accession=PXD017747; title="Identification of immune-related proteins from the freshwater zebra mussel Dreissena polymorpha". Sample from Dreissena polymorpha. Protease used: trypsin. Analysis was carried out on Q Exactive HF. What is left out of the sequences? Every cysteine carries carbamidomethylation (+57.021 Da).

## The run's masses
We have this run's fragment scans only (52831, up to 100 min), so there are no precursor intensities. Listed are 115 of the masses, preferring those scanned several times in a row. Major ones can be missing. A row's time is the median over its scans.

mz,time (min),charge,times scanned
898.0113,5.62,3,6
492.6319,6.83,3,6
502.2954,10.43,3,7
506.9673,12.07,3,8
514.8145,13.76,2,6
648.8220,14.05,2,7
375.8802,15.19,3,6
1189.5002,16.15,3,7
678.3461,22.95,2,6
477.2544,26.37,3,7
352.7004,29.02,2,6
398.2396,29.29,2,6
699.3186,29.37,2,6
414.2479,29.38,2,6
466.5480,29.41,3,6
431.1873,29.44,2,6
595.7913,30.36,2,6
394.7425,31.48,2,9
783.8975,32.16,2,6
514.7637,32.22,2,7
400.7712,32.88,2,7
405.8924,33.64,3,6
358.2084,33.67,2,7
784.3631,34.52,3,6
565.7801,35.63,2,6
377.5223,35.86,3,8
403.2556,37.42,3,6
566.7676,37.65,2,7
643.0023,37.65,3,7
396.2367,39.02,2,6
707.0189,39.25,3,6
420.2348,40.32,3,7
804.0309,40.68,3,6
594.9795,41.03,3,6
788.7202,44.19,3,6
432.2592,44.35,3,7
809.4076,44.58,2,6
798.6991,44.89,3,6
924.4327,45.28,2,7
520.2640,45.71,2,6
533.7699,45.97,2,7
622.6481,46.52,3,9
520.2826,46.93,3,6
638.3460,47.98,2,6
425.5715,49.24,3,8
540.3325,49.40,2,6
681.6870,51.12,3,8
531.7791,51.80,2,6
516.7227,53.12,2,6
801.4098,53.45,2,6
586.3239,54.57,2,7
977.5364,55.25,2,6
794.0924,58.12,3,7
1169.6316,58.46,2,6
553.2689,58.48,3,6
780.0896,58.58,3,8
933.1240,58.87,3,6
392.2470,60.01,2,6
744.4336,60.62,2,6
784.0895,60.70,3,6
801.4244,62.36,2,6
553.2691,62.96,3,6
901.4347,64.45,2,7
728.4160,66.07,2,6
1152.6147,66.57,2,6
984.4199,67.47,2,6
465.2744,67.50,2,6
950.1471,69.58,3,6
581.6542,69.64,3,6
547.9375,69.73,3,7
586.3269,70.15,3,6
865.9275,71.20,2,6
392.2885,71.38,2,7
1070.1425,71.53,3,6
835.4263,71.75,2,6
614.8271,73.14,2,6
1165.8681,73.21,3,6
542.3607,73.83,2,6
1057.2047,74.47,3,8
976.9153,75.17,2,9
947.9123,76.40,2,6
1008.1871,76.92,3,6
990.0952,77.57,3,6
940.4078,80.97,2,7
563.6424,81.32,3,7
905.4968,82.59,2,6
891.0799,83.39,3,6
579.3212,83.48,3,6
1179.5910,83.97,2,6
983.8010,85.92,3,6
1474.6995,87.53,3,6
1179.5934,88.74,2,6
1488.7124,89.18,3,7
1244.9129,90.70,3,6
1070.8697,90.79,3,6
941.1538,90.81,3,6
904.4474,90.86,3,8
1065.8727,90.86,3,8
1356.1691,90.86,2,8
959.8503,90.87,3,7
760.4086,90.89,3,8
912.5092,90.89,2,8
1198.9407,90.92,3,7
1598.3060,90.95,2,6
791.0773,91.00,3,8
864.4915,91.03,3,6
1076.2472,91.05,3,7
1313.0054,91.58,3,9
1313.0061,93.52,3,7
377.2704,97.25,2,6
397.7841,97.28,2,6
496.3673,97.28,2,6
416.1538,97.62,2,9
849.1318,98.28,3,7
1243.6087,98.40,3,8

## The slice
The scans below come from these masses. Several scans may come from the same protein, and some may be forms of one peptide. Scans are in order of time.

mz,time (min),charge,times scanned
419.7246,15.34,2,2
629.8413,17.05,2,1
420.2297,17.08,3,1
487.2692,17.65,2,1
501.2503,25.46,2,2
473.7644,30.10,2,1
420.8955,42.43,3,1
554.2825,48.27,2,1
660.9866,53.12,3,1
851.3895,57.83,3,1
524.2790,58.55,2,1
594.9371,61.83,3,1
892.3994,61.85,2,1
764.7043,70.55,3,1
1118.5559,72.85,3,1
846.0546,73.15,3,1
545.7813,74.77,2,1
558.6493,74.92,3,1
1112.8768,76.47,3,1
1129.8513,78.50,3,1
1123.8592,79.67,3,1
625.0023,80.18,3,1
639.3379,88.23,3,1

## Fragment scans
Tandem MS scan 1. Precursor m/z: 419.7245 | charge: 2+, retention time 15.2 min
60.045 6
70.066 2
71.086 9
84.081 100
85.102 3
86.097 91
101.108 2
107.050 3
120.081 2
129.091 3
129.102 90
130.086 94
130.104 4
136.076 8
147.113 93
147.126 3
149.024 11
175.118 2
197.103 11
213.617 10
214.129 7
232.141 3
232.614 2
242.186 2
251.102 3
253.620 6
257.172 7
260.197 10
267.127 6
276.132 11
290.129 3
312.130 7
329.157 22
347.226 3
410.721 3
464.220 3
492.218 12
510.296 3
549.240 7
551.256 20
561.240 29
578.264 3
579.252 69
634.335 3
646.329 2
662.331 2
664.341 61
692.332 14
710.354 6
Best match: GRDYSLK
Confidence: 99%
Also possible: nothing close
Fragment ions: 147.113 (y1); 260.197 (y2); 347.226 (y3); 510.296 (y4); 214.129 (b2); 329.157 (b3); 492.218 (b4); 579.252 (b5); 290.129 (b5²⁺); 692.332 (b6); 129.102 (y1-H2O); 130.086 (y1-NH3); 242.186 (y2-H2O); 197.103 (b2-NH3); 312.130 (b3-NH3); 561.240 (b5-H2O); 551.256 (a5); 664.341 (a6); 410.721 (precursor-H2O²⁺); 251.102 (int YS); 60.045 (S immonium); 84.081 (K-NH3 immonium); 86.097 (L/I immonium); 101.108 (K immonium); 136.076 (Y immonium); 130.104 (y1-H2O+i)

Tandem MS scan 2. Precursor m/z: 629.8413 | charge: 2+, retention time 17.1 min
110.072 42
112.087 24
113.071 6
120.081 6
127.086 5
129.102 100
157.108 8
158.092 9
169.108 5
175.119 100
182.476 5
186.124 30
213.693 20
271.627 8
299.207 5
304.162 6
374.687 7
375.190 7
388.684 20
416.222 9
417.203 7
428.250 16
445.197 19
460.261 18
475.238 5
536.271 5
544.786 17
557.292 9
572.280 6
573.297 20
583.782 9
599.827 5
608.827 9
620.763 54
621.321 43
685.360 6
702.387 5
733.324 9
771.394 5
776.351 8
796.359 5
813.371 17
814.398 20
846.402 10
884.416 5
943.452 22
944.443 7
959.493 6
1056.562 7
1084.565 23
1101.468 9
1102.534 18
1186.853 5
Best match: LGKEEIERER
Confidence: 99%
Also possible: nothing close
Fragment ions: 175.119 (y1); 304.162 (y2); 460.261 (y3); 702.387 (y5); 416.222 (y6²⁺); 544.786 (y8²⁺); 573.297 (y9²⁺); 299.207 (b3); 428.250 (b4); 557.292 (b5); 1084.565 (b9); 157.108 (y1-H2O); 158.092 (y1-NH3); 572.280 (y4-NH3); 685.360 (y5-NH3); 814.398 (y6-NH3); 943.452 (y7-NH3); 536.271 (y8-NH3²⁺); 1056.562 (a9); 621.321 (precursor-NH3²⁺); 112.087 (R-NH3 immonium)

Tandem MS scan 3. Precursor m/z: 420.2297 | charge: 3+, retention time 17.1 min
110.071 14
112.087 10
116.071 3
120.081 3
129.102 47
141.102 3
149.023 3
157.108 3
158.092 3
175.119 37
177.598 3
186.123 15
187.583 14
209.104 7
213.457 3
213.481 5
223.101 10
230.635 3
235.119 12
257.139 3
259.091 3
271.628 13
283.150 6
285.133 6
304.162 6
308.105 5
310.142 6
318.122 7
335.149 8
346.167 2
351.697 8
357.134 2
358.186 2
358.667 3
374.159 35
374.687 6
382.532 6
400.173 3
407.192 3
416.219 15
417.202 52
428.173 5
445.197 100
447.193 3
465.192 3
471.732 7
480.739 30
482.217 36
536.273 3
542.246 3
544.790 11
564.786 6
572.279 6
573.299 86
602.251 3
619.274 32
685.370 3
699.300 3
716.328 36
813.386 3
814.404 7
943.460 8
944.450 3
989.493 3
The same neutral mass as scan 2, in a different charge state and at about the same time. Shared peaks include that scan's y1, y2, y6²⁺, y8²⁺ and y9²⁺.
Best match: LGKEEIERER
Confidence: 99%
Also possible: nothing close
Fragment ions: 175.119 (y1); 304.162 (y2); 230.635 (y3²⁺); 351.697 (y5²⁺); 416.219 (y6²⁺); 480.739 (y7²⁺); 544.790 (y8²⁺); 573.299 (y9²⁺); 382.532 (y9³⁺); 157.108 (y1-H2O); 158.092 (y1-NH3); 572.279 (y4-NH3); 814.404 (y6-NH3); 471.732 (y7-H2O²⁺); 536.273 (y8-NH3²⁺); 564.786 (y9-NH3²⁺); 141.102 (b3-H2O²⁺); 112.087 (R-NH3 immonium)
Probably co-isolated: RGCAPPHFCR [z=3] - 335.149 (y2); 374.159 (b3); 445.197 (b4); 482.217 (y3); 542.246 (b5); 619.274 (y4); 716.328 (y5); 813.386 (y6)

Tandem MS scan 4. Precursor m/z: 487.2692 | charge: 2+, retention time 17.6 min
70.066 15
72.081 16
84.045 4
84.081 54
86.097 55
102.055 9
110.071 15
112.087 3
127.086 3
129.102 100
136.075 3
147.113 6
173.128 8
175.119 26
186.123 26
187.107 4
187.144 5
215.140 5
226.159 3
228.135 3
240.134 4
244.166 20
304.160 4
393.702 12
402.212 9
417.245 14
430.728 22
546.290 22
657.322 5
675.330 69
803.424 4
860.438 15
Relative to scan 3, the neutral mass is about 285.14 Da lighter. Shared peaks include that scan's y1 and y2. Shifted by that mass, divided by the ion's charge: scan 3's y8²⁺ to 402.212 (y6²⁺ here), y9²⁺ to 430.728 (y7²⁺ here).
Best match: LGKEEIER
Confidence: 99%
Also possible: nothing close
Fragment ions: 175.119 (y1); 304.160 (y2); 417.245 (y3); 546.290 (y4); 675.330 (y5); 803.424 (y6); 402.212 (y6²⁺); 860.438 (y7); 430.728 (y7²⁺); 657.322 (y5-H2O); 393.702 (y6-NH3²⁺); 186.123 (int GK); 84.045 (E-H2O immonium); 84.081 (K-NH3 immonium); 86.097 (L/I immonium); 102.055 (E immonium); 112.087 (R-NH3 immonium)

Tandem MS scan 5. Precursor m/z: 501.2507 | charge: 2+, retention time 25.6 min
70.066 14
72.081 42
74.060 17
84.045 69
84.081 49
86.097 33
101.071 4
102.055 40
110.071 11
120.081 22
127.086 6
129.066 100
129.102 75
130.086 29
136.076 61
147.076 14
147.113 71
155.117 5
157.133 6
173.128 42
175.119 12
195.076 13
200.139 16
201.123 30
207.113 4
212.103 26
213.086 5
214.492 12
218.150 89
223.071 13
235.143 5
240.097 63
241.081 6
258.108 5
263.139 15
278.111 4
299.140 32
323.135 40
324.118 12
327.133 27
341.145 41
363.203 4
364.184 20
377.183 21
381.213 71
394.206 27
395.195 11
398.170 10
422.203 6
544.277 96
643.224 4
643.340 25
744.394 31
Best match: EQTVYYAK
Confidence: 98%
Also possible: nothing close
Fragment ions: 147.113 (y1); 218.150 (y2); 381.213 (y3); 544.277 (y4); 643.340 (y5); 744.394 (y6); 258.108 (b2); 129.102 (y1-H2O); 130.086 (y1-NH3); 200.139 (y2-H2O); 201.123 (y2-NH3); 363.203 (y3-H2O); 364.184 (y3-NH3); 240.097 (b2-H2O); 241.081 (b2-NH3); 341.145 (b3-H2O); 102.055 (a1); 235.143 (int VY-CO); 263.139 (int VY); 299.140 (int YY-CO); 327.133 (int YY); 398.170 (int YYA); 72.081 (V immonium); 74.060 (T immonium); 84.045 (E-H2O immonium); 84.081 (K-NH3 immonium); 101.071 (Q immonium); 136.076 (Y immonium)

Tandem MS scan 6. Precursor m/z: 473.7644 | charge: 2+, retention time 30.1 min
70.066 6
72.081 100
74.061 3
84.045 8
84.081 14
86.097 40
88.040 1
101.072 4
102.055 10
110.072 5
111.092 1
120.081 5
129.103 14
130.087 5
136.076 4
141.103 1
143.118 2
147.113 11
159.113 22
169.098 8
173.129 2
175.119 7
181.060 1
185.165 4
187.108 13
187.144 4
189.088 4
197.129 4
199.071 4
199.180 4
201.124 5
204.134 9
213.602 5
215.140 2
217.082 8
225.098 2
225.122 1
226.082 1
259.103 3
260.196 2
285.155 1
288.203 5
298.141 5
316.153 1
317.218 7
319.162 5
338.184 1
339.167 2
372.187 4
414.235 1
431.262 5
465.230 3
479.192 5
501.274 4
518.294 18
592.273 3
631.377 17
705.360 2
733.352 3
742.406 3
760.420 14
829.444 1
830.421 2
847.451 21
Best match: VSELSNGLK
Confidence: 99%
Also possible: nothing close
Fragment ions: 147.113 (y1); 260.196 (y2); 317.218 (y3); 431.262 (y4); 518.294 (y5); 631.377 (y6); 760.420 (y7); 847.451 (y8); 187.108 (b2); 316.153 (b3); 129.103 (y1-H2O); 130.087 (y1-NH3); 414.235 (y4-NH3); 742.406 (y7-H2O); 829.444 (y8-H2O); 830.421 (y8-NH3); 169.098 (b2-H2O); 298.141 (b3-H2O); 159.113 (a2); 173.129 (int LS-CO); 189.088 (int SE-CO); 199.071 (int SE-H2O); 201.124 (int LS); 217.082 (int SE); 259.103 (int SNG); 285.155 (int NGL); 372.187 (int LSNG); 72.081 (V immonium); 84.045 (E-H2O immonium); 84.081 (K-NH3 immonium); 86.097 (L/I immonium); 102.055 (E immonium)

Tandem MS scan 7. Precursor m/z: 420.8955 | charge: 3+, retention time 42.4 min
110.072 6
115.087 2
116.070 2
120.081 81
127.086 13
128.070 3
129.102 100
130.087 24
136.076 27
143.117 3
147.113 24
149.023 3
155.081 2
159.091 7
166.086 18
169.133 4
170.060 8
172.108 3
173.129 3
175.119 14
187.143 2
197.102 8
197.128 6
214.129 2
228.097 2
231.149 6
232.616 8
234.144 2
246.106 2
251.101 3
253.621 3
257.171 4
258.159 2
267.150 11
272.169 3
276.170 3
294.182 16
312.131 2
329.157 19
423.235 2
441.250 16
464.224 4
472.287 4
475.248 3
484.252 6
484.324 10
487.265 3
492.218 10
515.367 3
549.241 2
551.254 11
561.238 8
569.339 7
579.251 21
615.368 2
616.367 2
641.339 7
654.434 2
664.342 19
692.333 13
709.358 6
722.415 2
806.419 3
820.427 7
Compared with scan 1, this peptide measures about 422.23 Da heavier. The peaks in common include scan 1's b2, b3, b4, b5, b6 and y1.
Best match: GRDYSLKFFK
Confidence: 99%
Also possible: nothing close
Fragment ions: 147.113 (y1); 294.182 (y2); 441.250 (y3); 569.339 (y4); 214.129 (b2); 329.157 (b3); 492.218 (b4); 579.251 (b5); 692.333 (b6); 820.427 (b7); 484.252 (b8²⁺); 129.102 (y1-H2O); 130.087 (y1-NH3); 276.170 (y2-H2O); 423.235 (y3-H2O); 197.102 (b2-NH3); 312.131 (b3-NH3); 561.238 (b5-H2O); 475.248 (b8-H2O²⁺); 464.224 (a4); 551.254 (a5); 664.342 (a6); 251.101 (int YS); 120.081 (F immonium); 136.076 (Y immonium)

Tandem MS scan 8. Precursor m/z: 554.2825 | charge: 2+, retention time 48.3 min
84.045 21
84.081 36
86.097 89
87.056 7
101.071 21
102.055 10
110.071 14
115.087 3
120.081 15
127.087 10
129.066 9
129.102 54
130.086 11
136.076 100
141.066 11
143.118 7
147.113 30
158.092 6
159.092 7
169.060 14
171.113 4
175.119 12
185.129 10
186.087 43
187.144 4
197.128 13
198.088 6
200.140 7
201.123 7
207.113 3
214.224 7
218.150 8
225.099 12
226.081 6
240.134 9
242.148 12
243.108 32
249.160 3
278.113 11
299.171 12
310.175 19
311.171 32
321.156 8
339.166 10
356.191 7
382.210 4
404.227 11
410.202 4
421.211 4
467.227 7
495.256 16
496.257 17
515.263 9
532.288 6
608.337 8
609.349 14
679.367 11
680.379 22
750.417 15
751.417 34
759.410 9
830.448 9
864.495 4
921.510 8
Best match: GGYANIQWAK
Confidence: 99%
Also possible: nothing close
Fragment ions: 147.113 (y1); 218.150 (y2); 404.227 (y3); 532.288 (y4); 759.410 (y6); 830.448 (y7); 278.113 (b3); 129.102 (y1-H2O); 130.086 (y1-NH3); 200.140 (y2-H2O); 201.123 (y2-NH3); 515.263 (y4-NH3); 87.056 (a2); 299.171 (int ANI); 356.191 (int NIQ); 84.045 (Q-NH3 immonium); 84.081 (K-NH3 immonium); 86.097 (L/I immonium); 101.071 (Q immonium); 136.076 (Y immonium); 159.092 (W immonium)

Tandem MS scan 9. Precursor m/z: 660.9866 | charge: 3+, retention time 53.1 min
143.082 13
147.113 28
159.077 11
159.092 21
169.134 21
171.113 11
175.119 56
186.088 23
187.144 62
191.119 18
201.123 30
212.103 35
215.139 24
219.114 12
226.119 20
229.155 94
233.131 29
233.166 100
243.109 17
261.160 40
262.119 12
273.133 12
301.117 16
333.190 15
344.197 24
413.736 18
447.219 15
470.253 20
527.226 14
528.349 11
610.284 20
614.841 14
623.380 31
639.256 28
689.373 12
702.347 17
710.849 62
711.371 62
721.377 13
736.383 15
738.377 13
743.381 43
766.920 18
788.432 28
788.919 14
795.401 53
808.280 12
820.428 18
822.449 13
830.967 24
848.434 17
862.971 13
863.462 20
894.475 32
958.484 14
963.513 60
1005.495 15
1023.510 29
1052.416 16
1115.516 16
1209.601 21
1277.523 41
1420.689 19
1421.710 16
Best match: LFANDPNWEVGKYNGEK
Confidence: 99%
Also possible: nothing close
Fragment ions: 147.113 (y1); 447.219 (y4); 610.284 (y5); 738.377 (y6); 795.401 (y7); 894.475 (y8); 1023.510 (y9); 1209.601 (y10); 1420.689 (y12); 710.849 (y12²⁺); 261.160 (b2); 1005.495 (y9-H2O); 233.166 (a2); 301.117 (int AND); 527.226 (int PNWE); 159.092 (W immonium)

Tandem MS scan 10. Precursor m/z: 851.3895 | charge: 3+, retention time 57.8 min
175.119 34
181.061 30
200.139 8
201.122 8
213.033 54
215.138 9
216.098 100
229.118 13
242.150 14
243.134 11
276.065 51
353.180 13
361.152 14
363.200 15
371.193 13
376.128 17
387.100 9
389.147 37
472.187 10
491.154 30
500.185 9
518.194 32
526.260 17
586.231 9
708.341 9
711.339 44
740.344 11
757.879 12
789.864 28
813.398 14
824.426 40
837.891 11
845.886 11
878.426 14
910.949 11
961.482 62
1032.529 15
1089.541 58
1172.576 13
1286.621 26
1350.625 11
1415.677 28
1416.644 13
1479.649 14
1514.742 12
Best match: SQCDIELQVENM[+15.9949]GAHLNAYTSR
Confidence: 99%
Also possible: nothing close
Fragment ions: 175.119 (y1); 363.200 (y3); 526.260 (y4); 711.339 (y6); 824.426 (y7); 961.482 (y8); 1032.529 (y9); 1089.541 (y10); 1350.625 (y12); 1479.649 (y13); 740.344 (y13²⁺); 789.864 (y14²⁺); 216.098 (b2); 376.128 (b3); 491.154 (b4); 1172.576 (y11-CH4SO); 1286.621 (y12-CH4SO); 708.341 (y13-CH4SO²⁺); 1514.742 (y14-CH4SO); 586.231 (b5-H2O); 201.122 (int DI-CO); 215.138 (int IE-CO); 229.118 (int DI); 242.150 (int LQ); 243.134 (int IE); 276.065 (int CD); 353.180 (int ELQ-H2O); 371.193 (int ELQ); 389.147 (int CDI); 518.194 (int CDIE)

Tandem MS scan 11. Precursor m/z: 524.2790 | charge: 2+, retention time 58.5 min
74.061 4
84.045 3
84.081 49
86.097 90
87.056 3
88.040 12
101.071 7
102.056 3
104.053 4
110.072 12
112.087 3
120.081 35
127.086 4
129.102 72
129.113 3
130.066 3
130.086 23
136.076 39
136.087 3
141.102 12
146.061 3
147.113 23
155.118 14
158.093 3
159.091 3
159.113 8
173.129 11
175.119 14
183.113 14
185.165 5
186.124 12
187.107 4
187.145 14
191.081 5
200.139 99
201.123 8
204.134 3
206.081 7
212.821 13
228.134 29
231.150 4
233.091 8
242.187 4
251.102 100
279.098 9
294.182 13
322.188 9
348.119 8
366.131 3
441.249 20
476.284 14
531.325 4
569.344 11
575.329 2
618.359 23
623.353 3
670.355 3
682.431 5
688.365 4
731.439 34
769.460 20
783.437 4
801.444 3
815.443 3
Relative to scan 7, this peptide measures about 213.12 Da lighter. Recurring here: scan 7's y1, y2, y3 and y4. Moved by the same mass: that scan's b4 to 279.098 (b2 here), b5 to 366.131 (b3 here).
Best match: DYSLKFFK
Confidence: 99%
Also possible: nothing close
Fragment ions: 147.113 (y1); 294.182 (y2); 441.249 (y3); 569.344 (y4); 682.431 (y5); 769.460 (y6); 279.098 (b2); 366.131 (b3); 129.102 (y1-H2O); 130.086 (y1-NH3); 348.119 (b3-H2O); 88.040 (a1); 251.102 (a2); 173.129 (int SL-CO); 183.113 (int SL-H2O); 201.123 (int SL); 242.187 (int LK); 476.284 (int SLKF); 84.081 (K-NH3 immonium); 86.097 (L/I immonium); 120.081 (F immonium); 136.076 (Y immonium)

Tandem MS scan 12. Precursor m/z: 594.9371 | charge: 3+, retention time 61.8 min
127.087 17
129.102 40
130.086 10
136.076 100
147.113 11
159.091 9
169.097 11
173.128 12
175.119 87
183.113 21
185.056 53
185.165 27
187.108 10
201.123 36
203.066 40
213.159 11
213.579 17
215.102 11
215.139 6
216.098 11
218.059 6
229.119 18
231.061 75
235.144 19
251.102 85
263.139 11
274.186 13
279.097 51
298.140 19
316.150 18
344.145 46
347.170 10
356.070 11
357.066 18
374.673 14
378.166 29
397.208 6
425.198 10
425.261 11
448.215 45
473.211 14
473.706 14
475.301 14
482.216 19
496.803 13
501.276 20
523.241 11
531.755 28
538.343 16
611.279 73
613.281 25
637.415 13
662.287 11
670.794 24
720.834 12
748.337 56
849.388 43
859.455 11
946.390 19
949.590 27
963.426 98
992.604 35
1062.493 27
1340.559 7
Best match: DDLVDYVNTHYTGDR
Confidence: 99%
Also possible: nothing close
Fragment ions: 175.119 (y1); 347.170 (y3); 448.215 (y4); 611.279 (y5); 748.337 (y6); 374.673 (y6²⁺); 849.388 (y7); 425.198 (y7²⁺); 963.426 (y8); 482.216 (y8²⁺); 1062.493 (y9); 531.755 (y9²⁺); 613.281 (y10²⁺); 670.794 (y11²⁺); 231.061 (b2); 344.145 (b3); 216.098 (y4-NH3²⁺); 946.390 (y8-NH3); 473.211 (y8-H2O²⁺); 473.706 (y8-NH3²⁺); 523.241 (y9-NH3²⁺); 662.287 (y11-NH3²⁺); 203.066 (a2); 316.150 (a3); 185.165 (int LV-CO); 187.108 (int VD-CO); 201.123 (int DL-CO); 213.159 (int LV); 215.102 (int VD); 229.119 (int DL); 235.144 (int YV-CO); 251.102 (int DY-CO); 263.139 (int YV); 279.097 (int DY); 378.166 (int VDY); 136.076 (Y immonium)

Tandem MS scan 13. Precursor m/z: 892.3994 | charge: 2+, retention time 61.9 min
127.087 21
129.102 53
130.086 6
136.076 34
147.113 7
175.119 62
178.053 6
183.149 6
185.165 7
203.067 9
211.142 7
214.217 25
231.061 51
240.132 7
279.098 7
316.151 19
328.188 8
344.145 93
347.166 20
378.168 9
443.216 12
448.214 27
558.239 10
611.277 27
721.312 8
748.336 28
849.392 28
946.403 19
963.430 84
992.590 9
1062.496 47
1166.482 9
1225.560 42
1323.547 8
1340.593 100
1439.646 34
Best match: DDLVDYVNTHYTGDR at M+1
Confidence: 99%
Also possible: nothing close
Fragment ions: 175.119 (y1); 347.166 (y3); 448.214 (y4); 611.277 (y5); 748.336 (y6); 849.392 (y7); 963.430 (y8); 1062.496 (y9); 1225.560 (y10); 1340.593 (y11); 1439.646 (y12); 231.061 (b2); 344.145 (b3); 443.216 (b4); 558.239 (b5); 721.312 (b6); 946.403 (y8-NH3); 1323.547 (y11-NH3); 203.067 (a2); 316.151 (a3); 279.098 (int DY); 328.188 (int DLV); 378.168 (int VDY); 136.076 (Y immonium)

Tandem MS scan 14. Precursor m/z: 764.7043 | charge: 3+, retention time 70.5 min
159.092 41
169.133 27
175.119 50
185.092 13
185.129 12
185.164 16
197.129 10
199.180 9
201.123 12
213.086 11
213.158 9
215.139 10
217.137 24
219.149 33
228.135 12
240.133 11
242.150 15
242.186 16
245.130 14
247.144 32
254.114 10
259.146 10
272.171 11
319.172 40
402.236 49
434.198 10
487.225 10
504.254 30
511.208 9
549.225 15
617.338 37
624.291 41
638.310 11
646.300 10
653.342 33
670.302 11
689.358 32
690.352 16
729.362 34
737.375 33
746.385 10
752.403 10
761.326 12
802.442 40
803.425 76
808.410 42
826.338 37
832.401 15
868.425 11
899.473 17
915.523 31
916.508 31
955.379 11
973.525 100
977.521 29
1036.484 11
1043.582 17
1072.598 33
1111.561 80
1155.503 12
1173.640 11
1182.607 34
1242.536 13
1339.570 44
Best match: IASESSGEPTCTVGLWINAGSR
Confidence: 99%
Also possible: nothing close
Fragment ions: 175.119 (y1); 319.172 (y3); 504.254 (y5); 617.338 (y6); 803.425 (y7); 916.508 (y8); 973.525 (y9); 1072.598 (y10); 1173.640 (y11); 185.129 (b2); 761.326 (b8); 487.225 (y5-NH3); 899.473 (y8-NH3); 159.092 (W immonium)
Probably co-isolated: NHCVLIAFPSSLENYDDSGR [z=3] - 434.198 (y4); 511.208 (b4); 549.225 (y5); 624.291 (b5); 737.375 (b6); 808.410 (b7); 826.338 (y7); 955.379 (y8); 1339.570 (y12)

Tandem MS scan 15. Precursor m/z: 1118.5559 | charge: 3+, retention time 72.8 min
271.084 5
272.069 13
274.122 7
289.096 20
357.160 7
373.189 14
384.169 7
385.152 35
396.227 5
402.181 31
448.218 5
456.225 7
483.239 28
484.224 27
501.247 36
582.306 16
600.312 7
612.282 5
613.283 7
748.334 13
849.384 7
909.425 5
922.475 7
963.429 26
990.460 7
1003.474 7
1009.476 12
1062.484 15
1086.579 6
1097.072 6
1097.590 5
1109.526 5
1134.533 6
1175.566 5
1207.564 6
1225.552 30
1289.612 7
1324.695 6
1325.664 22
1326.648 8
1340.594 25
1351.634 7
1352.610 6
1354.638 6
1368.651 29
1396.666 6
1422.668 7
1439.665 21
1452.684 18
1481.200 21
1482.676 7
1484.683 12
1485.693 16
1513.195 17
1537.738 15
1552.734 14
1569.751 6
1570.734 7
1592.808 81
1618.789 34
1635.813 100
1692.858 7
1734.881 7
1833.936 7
Best match: TILGPTENIM[+15.9949]SIQRDDLVDYVNTHYTGDR at M+1
Confidence: 90%
Also possible: nothing close
Fragment ions: 448.218 (y4); 748.334 (y6); 849.384 (y7); 963.429 (y8); 1062.484 (y9); 1225.552 (y10); 613.283 (y10²⁺); 1340.594 (y11); 1439.665 (y12); 1552.734 (y13); 1207.564 (y20²⁺); 1484.683 (y25²⁺); 1513.195 (y26²⁺); 1569.751 (y27²⁺); 1452.684 (y25-CH4SO²⁺); 1481.200 (y26-CH4SO²⁺); 1537.738 (y27-CH4SO²⁺); 922.475 (b9-NH3)

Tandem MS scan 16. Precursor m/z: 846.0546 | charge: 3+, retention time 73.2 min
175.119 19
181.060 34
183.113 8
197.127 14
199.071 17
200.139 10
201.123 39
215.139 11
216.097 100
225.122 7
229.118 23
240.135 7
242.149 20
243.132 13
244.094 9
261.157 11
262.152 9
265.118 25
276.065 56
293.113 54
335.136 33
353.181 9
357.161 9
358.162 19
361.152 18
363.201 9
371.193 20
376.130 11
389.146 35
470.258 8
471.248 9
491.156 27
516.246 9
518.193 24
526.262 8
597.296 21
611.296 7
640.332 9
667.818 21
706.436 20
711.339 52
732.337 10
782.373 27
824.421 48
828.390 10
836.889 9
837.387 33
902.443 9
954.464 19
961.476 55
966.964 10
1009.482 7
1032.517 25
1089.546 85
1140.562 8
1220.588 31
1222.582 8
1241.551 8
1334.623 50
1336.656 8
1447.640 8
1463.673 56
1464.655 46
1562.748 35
Relative to scan 10, the neutral mass is about 16.00 Da lighter. Recurring here: scan 10's y1, y3, y4, y6, y7, y8, y9 and y10. Moved by the same mass, divided by the ion's charge: that scan's y12 to 1334.623, y13 to 1463.673, y13²⁺ to 732.337.
Best match: SQCDIELQVENMGAHLNAYTSR
Confidence: 99%
Also possible: nothing close
Fragment ions: 175.119 (y1); 262.152 (y2); 363.201 (y3); 526.262 (y4); 597.296 (y5); 711.339 (y6); 824.421 (y7); 961.476 (y8); 1032.517 (y9); 1089.546 (y10); 1220.588 (y11); 1334.623 (y12); 667.818 (y12²⁺); 1463.673 (y13); 732.337 (y13²⁺); 1562.748 (y14); 902.443 (y16²⁺); 966.964 (y17²⁺); 216.097 (b2); 376.130 (b3); 491.156 (b4); 1447.640 (b12); 836.889 (y15-H2O²⁺); 837.387 (y15-NH3²⁺); 199.071 (b2-NH3); 201.123 (int DI-CO); 229.118 (int DI); 242.149 (int LQ); 244.094 (int EN); 265.118 (int YT); 276.065 (int CD); 353.181 (int ELQ-H2O); 358.162 (int DIE); 371.193 (int ELQ); 389.146 (int CDI); 470.258 (int ELQV); 471.248 (int DIEL); 518.193 (int CDIE)

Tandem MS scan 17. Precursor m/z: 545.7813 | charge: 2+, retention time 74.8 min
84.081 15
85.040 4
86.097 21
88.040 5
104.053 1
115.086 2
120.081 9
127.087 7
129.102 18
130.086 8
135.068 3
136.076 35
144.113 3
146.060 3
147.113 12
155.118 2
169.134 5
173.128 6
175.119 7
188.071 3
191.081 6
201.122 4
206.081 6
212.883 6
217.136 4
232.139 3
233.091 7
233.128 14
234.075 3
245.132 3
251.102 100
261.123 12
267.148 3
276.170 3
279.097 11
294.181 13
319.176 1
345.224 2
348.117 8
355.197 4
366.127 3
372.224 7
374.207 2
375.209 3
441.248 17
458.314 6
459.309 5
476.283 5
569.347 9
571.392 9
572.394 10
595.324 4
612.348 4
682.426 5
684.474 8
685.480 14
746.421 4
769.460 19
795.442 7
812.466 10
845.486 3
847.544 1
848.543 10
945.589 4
Relative to scan 11, the neutral mass is about 43.00 Da heavier. The peaks in common include scan 11's b2, b3, y1, y2 and y3. Shifted by that mass: that scan's y4 to 612.348, y6 to 812.466.
Best match: DYSLK[+43.0058]FFK
Confidence: 90%
Also possible: nothing close
Fragment ions: 147.113 (y1); 294.181 (y2); 441.248 (y3); 612.348 (y4); 812.466 (y6); 279.097 (b2); 366.127 (b3); 129.102 (y1-H2O); 130.086 (y1-NH3); 276.170 (y2-H2O); 595.324 (y4-NH3); 795.442 (y6-NH3); 348.117 (b3-H2O); 88.040 (a1); 251.102 (a2); 173.128 (int SL-CO); 201.122 (int SL); 319.176 (int K[+43.0058]F); 372.224 (int SLK[+43.0058]); 84.081 (K-NH3 immonium); 86.097 (L/I immonium); 120.081 (F immonium); 136.076 (Y immonium)

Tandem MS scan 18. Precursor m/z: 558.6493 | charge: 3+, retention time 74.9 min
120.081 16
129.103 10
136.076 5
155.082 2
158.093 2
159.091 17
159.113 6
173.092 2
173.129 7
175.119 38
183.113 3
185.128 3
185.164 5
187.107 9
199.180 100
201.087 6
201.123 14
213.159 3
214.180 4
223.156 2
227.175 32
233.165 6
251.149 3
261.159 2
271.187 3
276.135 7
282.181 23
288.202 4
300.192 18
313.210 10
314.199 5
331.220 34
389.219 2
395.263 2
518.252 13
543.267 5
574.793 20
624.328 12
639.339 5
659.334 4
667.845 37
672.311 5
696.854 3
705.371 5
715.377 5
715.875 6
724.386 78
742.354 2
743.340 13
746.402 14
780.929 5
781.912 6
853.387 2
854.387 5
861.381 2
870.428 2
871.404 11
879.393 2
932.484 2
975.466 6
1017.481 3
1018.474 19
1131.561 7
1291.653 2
Best match: LILSVLFQAENDRR
Confidence: 99%
Also possible: nothing close
Fragment ions: 175.119 (y1); 331.220 (y2); 518.252 (y8²⁺); 574.793 (y9²⁺); 624.328 (y10²⁺); 667.845 (y11²⁺); 724.386 (y12²⁺); 780.929 (y13²⁺); 227.175 (b2); 158.093 (y1-NH3); 313.210 (y2-H2O); 543.267 (y4-NH3); 672.311 (y5-NH3); 742.354 (y6-H2O); 743.340 (y6-NH3); 871.404 (y7-NH3); 1017.481 (y8-H2O); 1018.474 (y8-NH3); 1131.561 (y9-NH3); 659.334 (y11-NH3²⁺); 715.377 (y12-H2O²⁺); 715.875 (y12-NH3²⁺); 199.180 (a2); 159.113 (int SV-CO); 173.092 (int AE-CO); 173.129 (int LS-CO); 183.113 (int LS-H2O); 185.164 (int VL-CO); 187.107 (int SV); 201.087 (int AE); 201.123 (int LS); 213.159 (int VL); 233.165 (int LF-CO); 261.159 (int LF); 276.135 (int FQ); 282.181 (int LSV-H2O); 300.192 (int LSV); 389.219 (int LFQ); 120.081 (F immonium)

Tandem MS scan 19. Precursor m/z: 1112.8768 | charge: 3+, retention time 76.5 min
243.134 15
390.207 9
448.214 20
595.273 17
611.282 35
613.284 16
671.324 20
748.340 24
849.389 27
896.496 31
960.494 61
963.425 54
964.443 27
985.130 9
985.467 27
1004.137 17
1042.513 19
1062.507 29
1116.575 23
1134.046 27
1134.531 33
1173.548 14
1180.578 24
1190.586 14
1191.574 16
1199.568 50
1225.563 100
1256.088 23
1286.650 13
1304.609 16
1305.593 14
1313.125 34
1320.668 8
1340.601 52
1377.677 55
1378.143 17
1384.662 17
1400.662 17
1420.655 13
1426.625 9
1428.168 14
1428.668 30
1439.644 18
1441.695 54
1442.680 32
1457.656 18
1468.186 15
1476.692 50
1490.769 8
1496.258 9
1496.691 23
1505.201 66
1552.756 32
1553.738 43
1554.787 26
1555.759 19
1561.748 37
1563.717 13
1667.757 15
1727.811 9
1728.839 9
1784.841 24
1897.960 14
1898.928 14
Compared with scan 12, the neutral mass is about 1553.82 Da heavier. Recurring here: that scan's y4, y5, y6, y7, y8, y9 and y10²⁺. Moved by the same mass: scan 12's b3 to 1897.960 (b17 here).
Best match: TILGPTENIMSIQRDDLVDYVNTHYTGDR
Confidence: 99%
Also possible: nothing close
Fragment ions: 448.214 (y4); 611.282 (y5); 748.340 (y6); 849.389 (y7); 963.425 (y8); 1062.507 (y9); 1225.563 (y10); 613.284 (y10²⁺); 1340.601 (y11); 1439.644 (y12); 1552.756 (y13); 1667.757 (y14); 1134.046 (y19²⁺); 1199.568 (y20²⁺); 1256.088 (y21²⁺); 1313.125 (y22²⁺); 1428.168 (y24²⁺); 1476.692 (y25²⁺); 1505.201 (y26²⁺); 1561.748 (y27²⁺); 1897.960 (b17); 1304.609 (y22-NH3²⁺); 1468.186 (y25-NH3²⁺); 1496.691 (y26-NH3²⁺); 1286.650 (b23-NH3²⁺); 1428.668 (y24²⁺+i)

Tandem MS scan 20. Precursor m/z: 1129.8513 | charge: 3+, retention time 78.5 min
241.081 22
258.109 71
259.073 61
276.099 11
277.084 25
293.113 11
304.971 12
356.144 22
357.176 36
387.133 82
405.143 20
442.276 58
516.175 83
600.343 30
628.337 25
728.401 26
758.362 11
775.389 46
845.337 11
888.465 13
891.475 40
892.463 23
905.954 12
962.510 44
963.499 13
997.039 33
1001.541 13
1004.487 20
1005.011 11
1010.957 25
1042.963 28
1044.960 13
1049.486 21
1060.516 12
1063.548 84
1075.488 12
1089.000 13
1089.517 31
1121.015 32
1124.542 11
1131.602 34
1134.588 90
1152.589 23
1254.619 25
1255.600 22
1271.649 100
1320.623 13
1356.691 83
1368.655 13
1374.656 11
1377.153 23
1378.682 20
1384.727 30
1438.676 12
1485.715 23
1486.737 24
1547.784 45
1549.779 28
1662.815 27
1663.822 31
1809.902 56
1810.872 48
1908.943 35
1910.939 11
Best match: EM[+15.9949]QEVDMNQQEVVFDYLHATAYQGTPLGR at M+2
Confidence: 55%
Also possible: EM[+15.9949]QEVDMN[+0.9840]QQEVVFDYLHATAYQGTPLGR at M+1 (30%); EM[+15.9949]QEVDMNQ[+0.9840]QEVVFDYLHATAYQGTPLGR at M+1 (5%); EM[+15.9949]QEVDMNQQ[+0.9840]EVVFDYLHATAYQGTPLGR at M+1 (5%)
Fragment ions (best match): 442.276 (y4); 600.343 (y6); 728.401 (y7); 891.475 (y8); 962.510 (y9); 1063.548 (y10); 1134.588 (y11); 1271.649 (y12); 1384.727 (y13); 1547.784 (y14); 1662.815 (y15); 1809.902 (y16); 1908.943 (y17); 1377.153 (y24²⁺); 277.084 (b2); 405.143 (b3); 1254.619 (y12-NH3); 1060.516 (y19-NH3²⁺); 1124.542 (y20-NH3²⁺); 259.073 (b2-H2O); 387.133 (b3-H2O); 516.175 (b4-H2O); 258.109 (int QE); 276.099 (int M[+15.9949]Q); 357.176 (int QEV); 1663.822 (y15+i)

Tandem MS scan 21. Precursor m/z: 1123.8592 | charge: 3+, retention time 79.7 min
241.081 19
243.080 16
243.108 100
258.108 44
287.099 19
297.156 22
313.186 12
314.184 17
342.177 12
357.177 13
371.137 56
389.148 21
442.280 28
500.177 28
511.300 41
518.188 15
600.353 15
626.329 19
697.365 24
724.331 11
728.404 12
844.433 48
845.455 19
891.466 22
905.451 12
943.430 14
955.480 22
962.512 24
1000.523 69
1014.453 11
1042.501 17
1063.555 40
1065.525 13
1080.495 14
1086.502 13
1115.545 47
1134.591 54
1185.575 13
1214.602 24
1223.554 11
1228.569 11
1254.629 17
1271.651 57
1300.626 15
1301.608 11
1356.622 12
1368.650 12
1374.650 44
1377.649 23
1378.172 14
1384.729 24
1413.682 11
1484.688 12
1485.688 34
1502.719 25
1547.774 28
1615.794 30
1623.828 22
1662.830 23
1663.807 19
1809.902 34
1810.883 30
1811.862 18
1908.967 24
Best match: EMQEVDMNQQEVVFDYLHATAYQGTPLGR
Confidence: 99%
Also possible: nothing close
Fragment ions: 442.280 (y4); 600.353 (y6); 728.404 (y7); 891.466 (y8); 962.512 (y9); 1063.555 (y10); 1134.591 (y11); 1271.651 (y12); 1384.729 (y13); 1547.774 (y14); 1662.830 (y15); 1809.902 (y16); 905.451 (y16²⁺); 1908.967 (y17); 389.148 (b3); 518.188 (b4); 1254.629 (y12-NH3); 1368.650 (y24-NH3²⁺); 243.080 (b2-H2O); 371.137 (b3-H2O); 500.177 (b4-H2O); 357.177 (int QEV)

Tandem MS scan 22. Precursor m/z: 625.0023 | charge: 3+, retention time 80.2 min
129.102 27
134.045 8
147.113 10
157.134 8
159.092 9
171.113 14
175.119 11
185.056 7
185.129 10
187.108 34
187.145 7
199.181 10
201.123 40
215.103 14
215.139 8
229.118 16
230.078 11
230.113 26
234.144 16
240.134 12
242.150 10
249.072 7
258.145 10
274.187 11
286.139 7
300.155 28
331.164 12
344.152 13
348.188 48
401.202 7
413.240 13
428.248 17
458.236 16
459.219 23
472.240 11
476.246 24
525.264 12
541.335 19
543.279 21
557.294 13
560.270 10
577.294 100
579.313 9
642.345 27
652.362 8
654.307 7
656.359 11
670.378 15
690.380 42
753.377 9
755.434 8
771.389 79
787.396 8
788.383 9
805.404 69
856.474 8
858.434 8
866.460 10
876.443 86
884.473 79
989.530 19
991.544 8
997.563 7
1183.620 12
Best match: DVEKAVEILADITQNSK
Confidence: 99%
Also possible: nothing close
Fragment ions: 147.113 (y1); 234.144 (y2); 348.188 (y3); 476.246 (y4); 577.294 (y5); 690.380 (y6); 805.404 (y7); 876.443 (y8); 989.530 (y9); 215.103 (b2); 472.240 (b4); 543.279 (b5); 642.345 (b6); 771.389 (b7); 884.473 (b8); 997.563 (b9); 1183.620 (b11); 129.102 (y1-H2O); 331.164 (y3-NH3); 458.236 (y4-H2O); 459.219 (y4-NH3); 230.113 (y4-NH3²⁺); 560.270 (y5-NH3); 787.396 (y7-H2O); 788.383 (y7-NH3); 858.434 (y8-H2O); 525.264 (b5-H2O); 753.377 (b7-H2O); 866.460 (b8-H2O); 187.108 (a2); 856.474 (a8); 157.134 (int LA-CO); 171.113 (int AV); 185.129 (int LA); 187.145 (int IT-CO); 201.123 (int VE-CO); 215.139 (int IT); 229.118 (int VE); 240.134 (int EK-H2O); 258.145 (int EK); 300.155 (int AVE); 401.202 (int ADIT); 413.240 (int AVEI); 428.248 (int VEKA)

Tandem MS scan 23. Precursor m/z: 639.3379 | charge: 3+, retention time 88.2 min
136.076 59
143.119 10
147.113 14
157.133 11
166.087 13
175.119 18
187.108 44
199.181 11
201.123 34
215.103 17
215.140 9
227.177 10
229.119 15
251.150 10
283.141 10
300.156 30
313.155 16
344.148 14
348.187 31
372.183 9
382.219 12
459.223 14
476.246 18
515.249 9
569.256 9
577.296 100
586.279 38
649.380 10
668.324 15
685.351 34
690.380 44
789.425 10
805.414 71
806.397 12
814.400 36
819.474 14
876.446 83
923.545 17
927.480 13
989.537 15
Compared with scan 22, this peptide measures about 43.01 Da heavier. Shared peaks include that scan's y1, y3, y4, y5, y6, y7, y8 and y9. Shifted by that mass: that scan's b4 to 515.249, b5 to 586.279, b6 to 685.351, b7 to 814.400, b8 to 927.480.
Best match: DVEK[+43.0058]AVEILADITQNSK
Confidence: 90%
Also possible: nothing close
Fragment ions: 147.113 (y1); 348.187 (y3); 476.246 (y4); 577.296 (y5); 690.380 (y6); 805.414 (y7); 876.446 (y8); 989.537 (y9); 215.103 (b2); 344.148 (b3); 515.249 (b4); 586.279 (b5); 685.351 (b6); 814.400 (b7); 927.480 (b8); 166.087 (y3-NH3²⁺); 459.223 (y4-NH3); 569.256 (b5-NH3); 668.324 (b6-NH3); 187.108 (a2); 199.181 (int IL-CO); 201.123 (int VE-CO); 215.140 (int IT); 227.177 (int IL); 229.119 (int VE); 300.156 (int AVE)

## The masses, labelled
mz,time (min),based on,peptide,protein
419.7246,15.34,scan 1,GRDYSLK,Fibrinogen C-terminal domain-containing protein (A0A9D4BSM4)
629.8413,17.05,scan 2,LGKEEIERER,Mitochondrial-processing peptidase subunit beta (A0A9D4JT09)
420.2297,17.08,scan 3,LGKEEIERER,Mitochondrial-processing peptidase subunit beta (A0A9D4JT09)
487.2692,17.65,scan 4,LGKEEIER,Mitochondrial-processing peptidase subunit beta (A0A9D4JT09)
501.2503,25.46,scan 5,EQTVYYAK,Mitochondrial-processing peptidase subunit beta (A0A9D4JT09)
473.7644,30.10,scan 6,VSELSNGLK,Mitochondrial-processing peptidase subunit beta (A0A9D4JT09)
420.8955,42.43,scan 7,GRDYSLKFFK,Fibrinogen C-terminal domain-containing protein (A0A9D4BSM4)
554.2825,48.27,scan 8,GGYANIQWAK,NADH dehydrogenase [ubiquinone] 1 alpha subcomplex subunit 13 (A0A9D4KDA2)
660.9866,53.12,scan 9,LFANDPNWEVGKYNGEK,NADH dehydrogenase [ubiquinone] 1 alpha subcomplex subunit 13 (A0A9D4KDA2)
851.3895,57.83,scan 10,SQCDIELQVENM[+15.9949]GAHLNAYTSR,Mitochondrial-processing peptidase subunit beta (A0A9D4JT09)
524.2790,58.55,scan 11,DYSLKFFK,Fibrinogen C-terminal domain-containing protein (A0A9D4BSM4)
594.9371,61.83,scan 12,DDLVDYVNTHYTGDR,Mitochondrial-processing peptidase subunit beta (A0A9D4JT09)
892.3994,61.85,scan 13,DDLVDYVNTHYTGDR at M+1,Mitochondrial-processing peptidase subunit beta (A0A9D4JT09)
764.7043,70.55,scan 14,IASESSGEPTCTVGLWINAGSR,Mitochondrial-processing peptidase subunit beta (A0A9D4JT09)
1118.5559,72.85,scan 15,TILGPTENIM[+15.9949]SIQRDDLVDYVNTHYTGDR at M+1,Mitochondrial-processing peptidase subunit beta (A0A9D4JT09)
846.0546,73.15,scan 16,SQCDIELQVENMGAHLNAYTSR,Mitochondrial-processing peptidase subunit beta (A0A9D4JT09)
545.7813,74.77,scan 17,DYSLK[+43.0058]FFK,Fibrinogen C-terminal domain-containing protein (A0A9D4BSM4)
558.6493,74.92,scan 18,LILSVLFQAENDRR,NADH dehydrogenase [ubiquinone] 1 alpha subcomplex subunit 13 (A0A9D4KDA2)
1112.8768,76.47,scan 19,TILGPTENIMSIQRDDLVDYVNTHYTGDR,Mitochondrial-processing peptidase subunit beta (A0A9D4JT09)
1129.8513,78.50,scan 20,EM[+15.9949]QEVDMNQQEVVFDYLHATAYQGTPLGR at M+2 (uncertain),Mitochondrial-processing peptidase subunit beta (A0A9D4JT09)
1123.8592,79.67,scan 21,EMQEVDMNQQEVVFDYLHATAYQGTPLGR,Mitochondrial-processing peptidase subunit beta (A0A9D4JT09)
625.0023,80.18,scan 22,DVEKAVEILADITQNSK,Mitochondrial-processing peptidase subunit beta (A0A9D4JT09)
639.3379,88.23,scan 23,DVEK[+43.0058]AVEILADITQNSK,Mitochondrial-processing peptidase subunit beta (A0A9D4JT09)

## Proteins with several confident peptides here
- Scans 1, 7, 11 and 17: 3 peptides of Fibrinogen C-terminal domain-containing protein (DPMN_067195, A0A9D4BSM4). These scans cover residues 106-115 of its 121 residues.
- Scans 2, 3, 4, 5, 6, 10, 12, 13, 14, 15, 16, 19, 20, 21, 22 and 23: 10 peptides of Mitochondrial-processing peptidase subunit beta (DPMN_120797, A0A9D4JT09). These scans cover residues 51-81, 106-135, 140-166 and 172-229 of its 352 residues.
- Scans 8, 9 and 18: 3 peptides of NADH dehydrogenase [ubiquinone] 1 alpha subcomplex subunit 13 (DPMN_110812, A0A9D4KDA2). These scans cover residues 12-21, 68-81 and 96-112 of its 148 residues.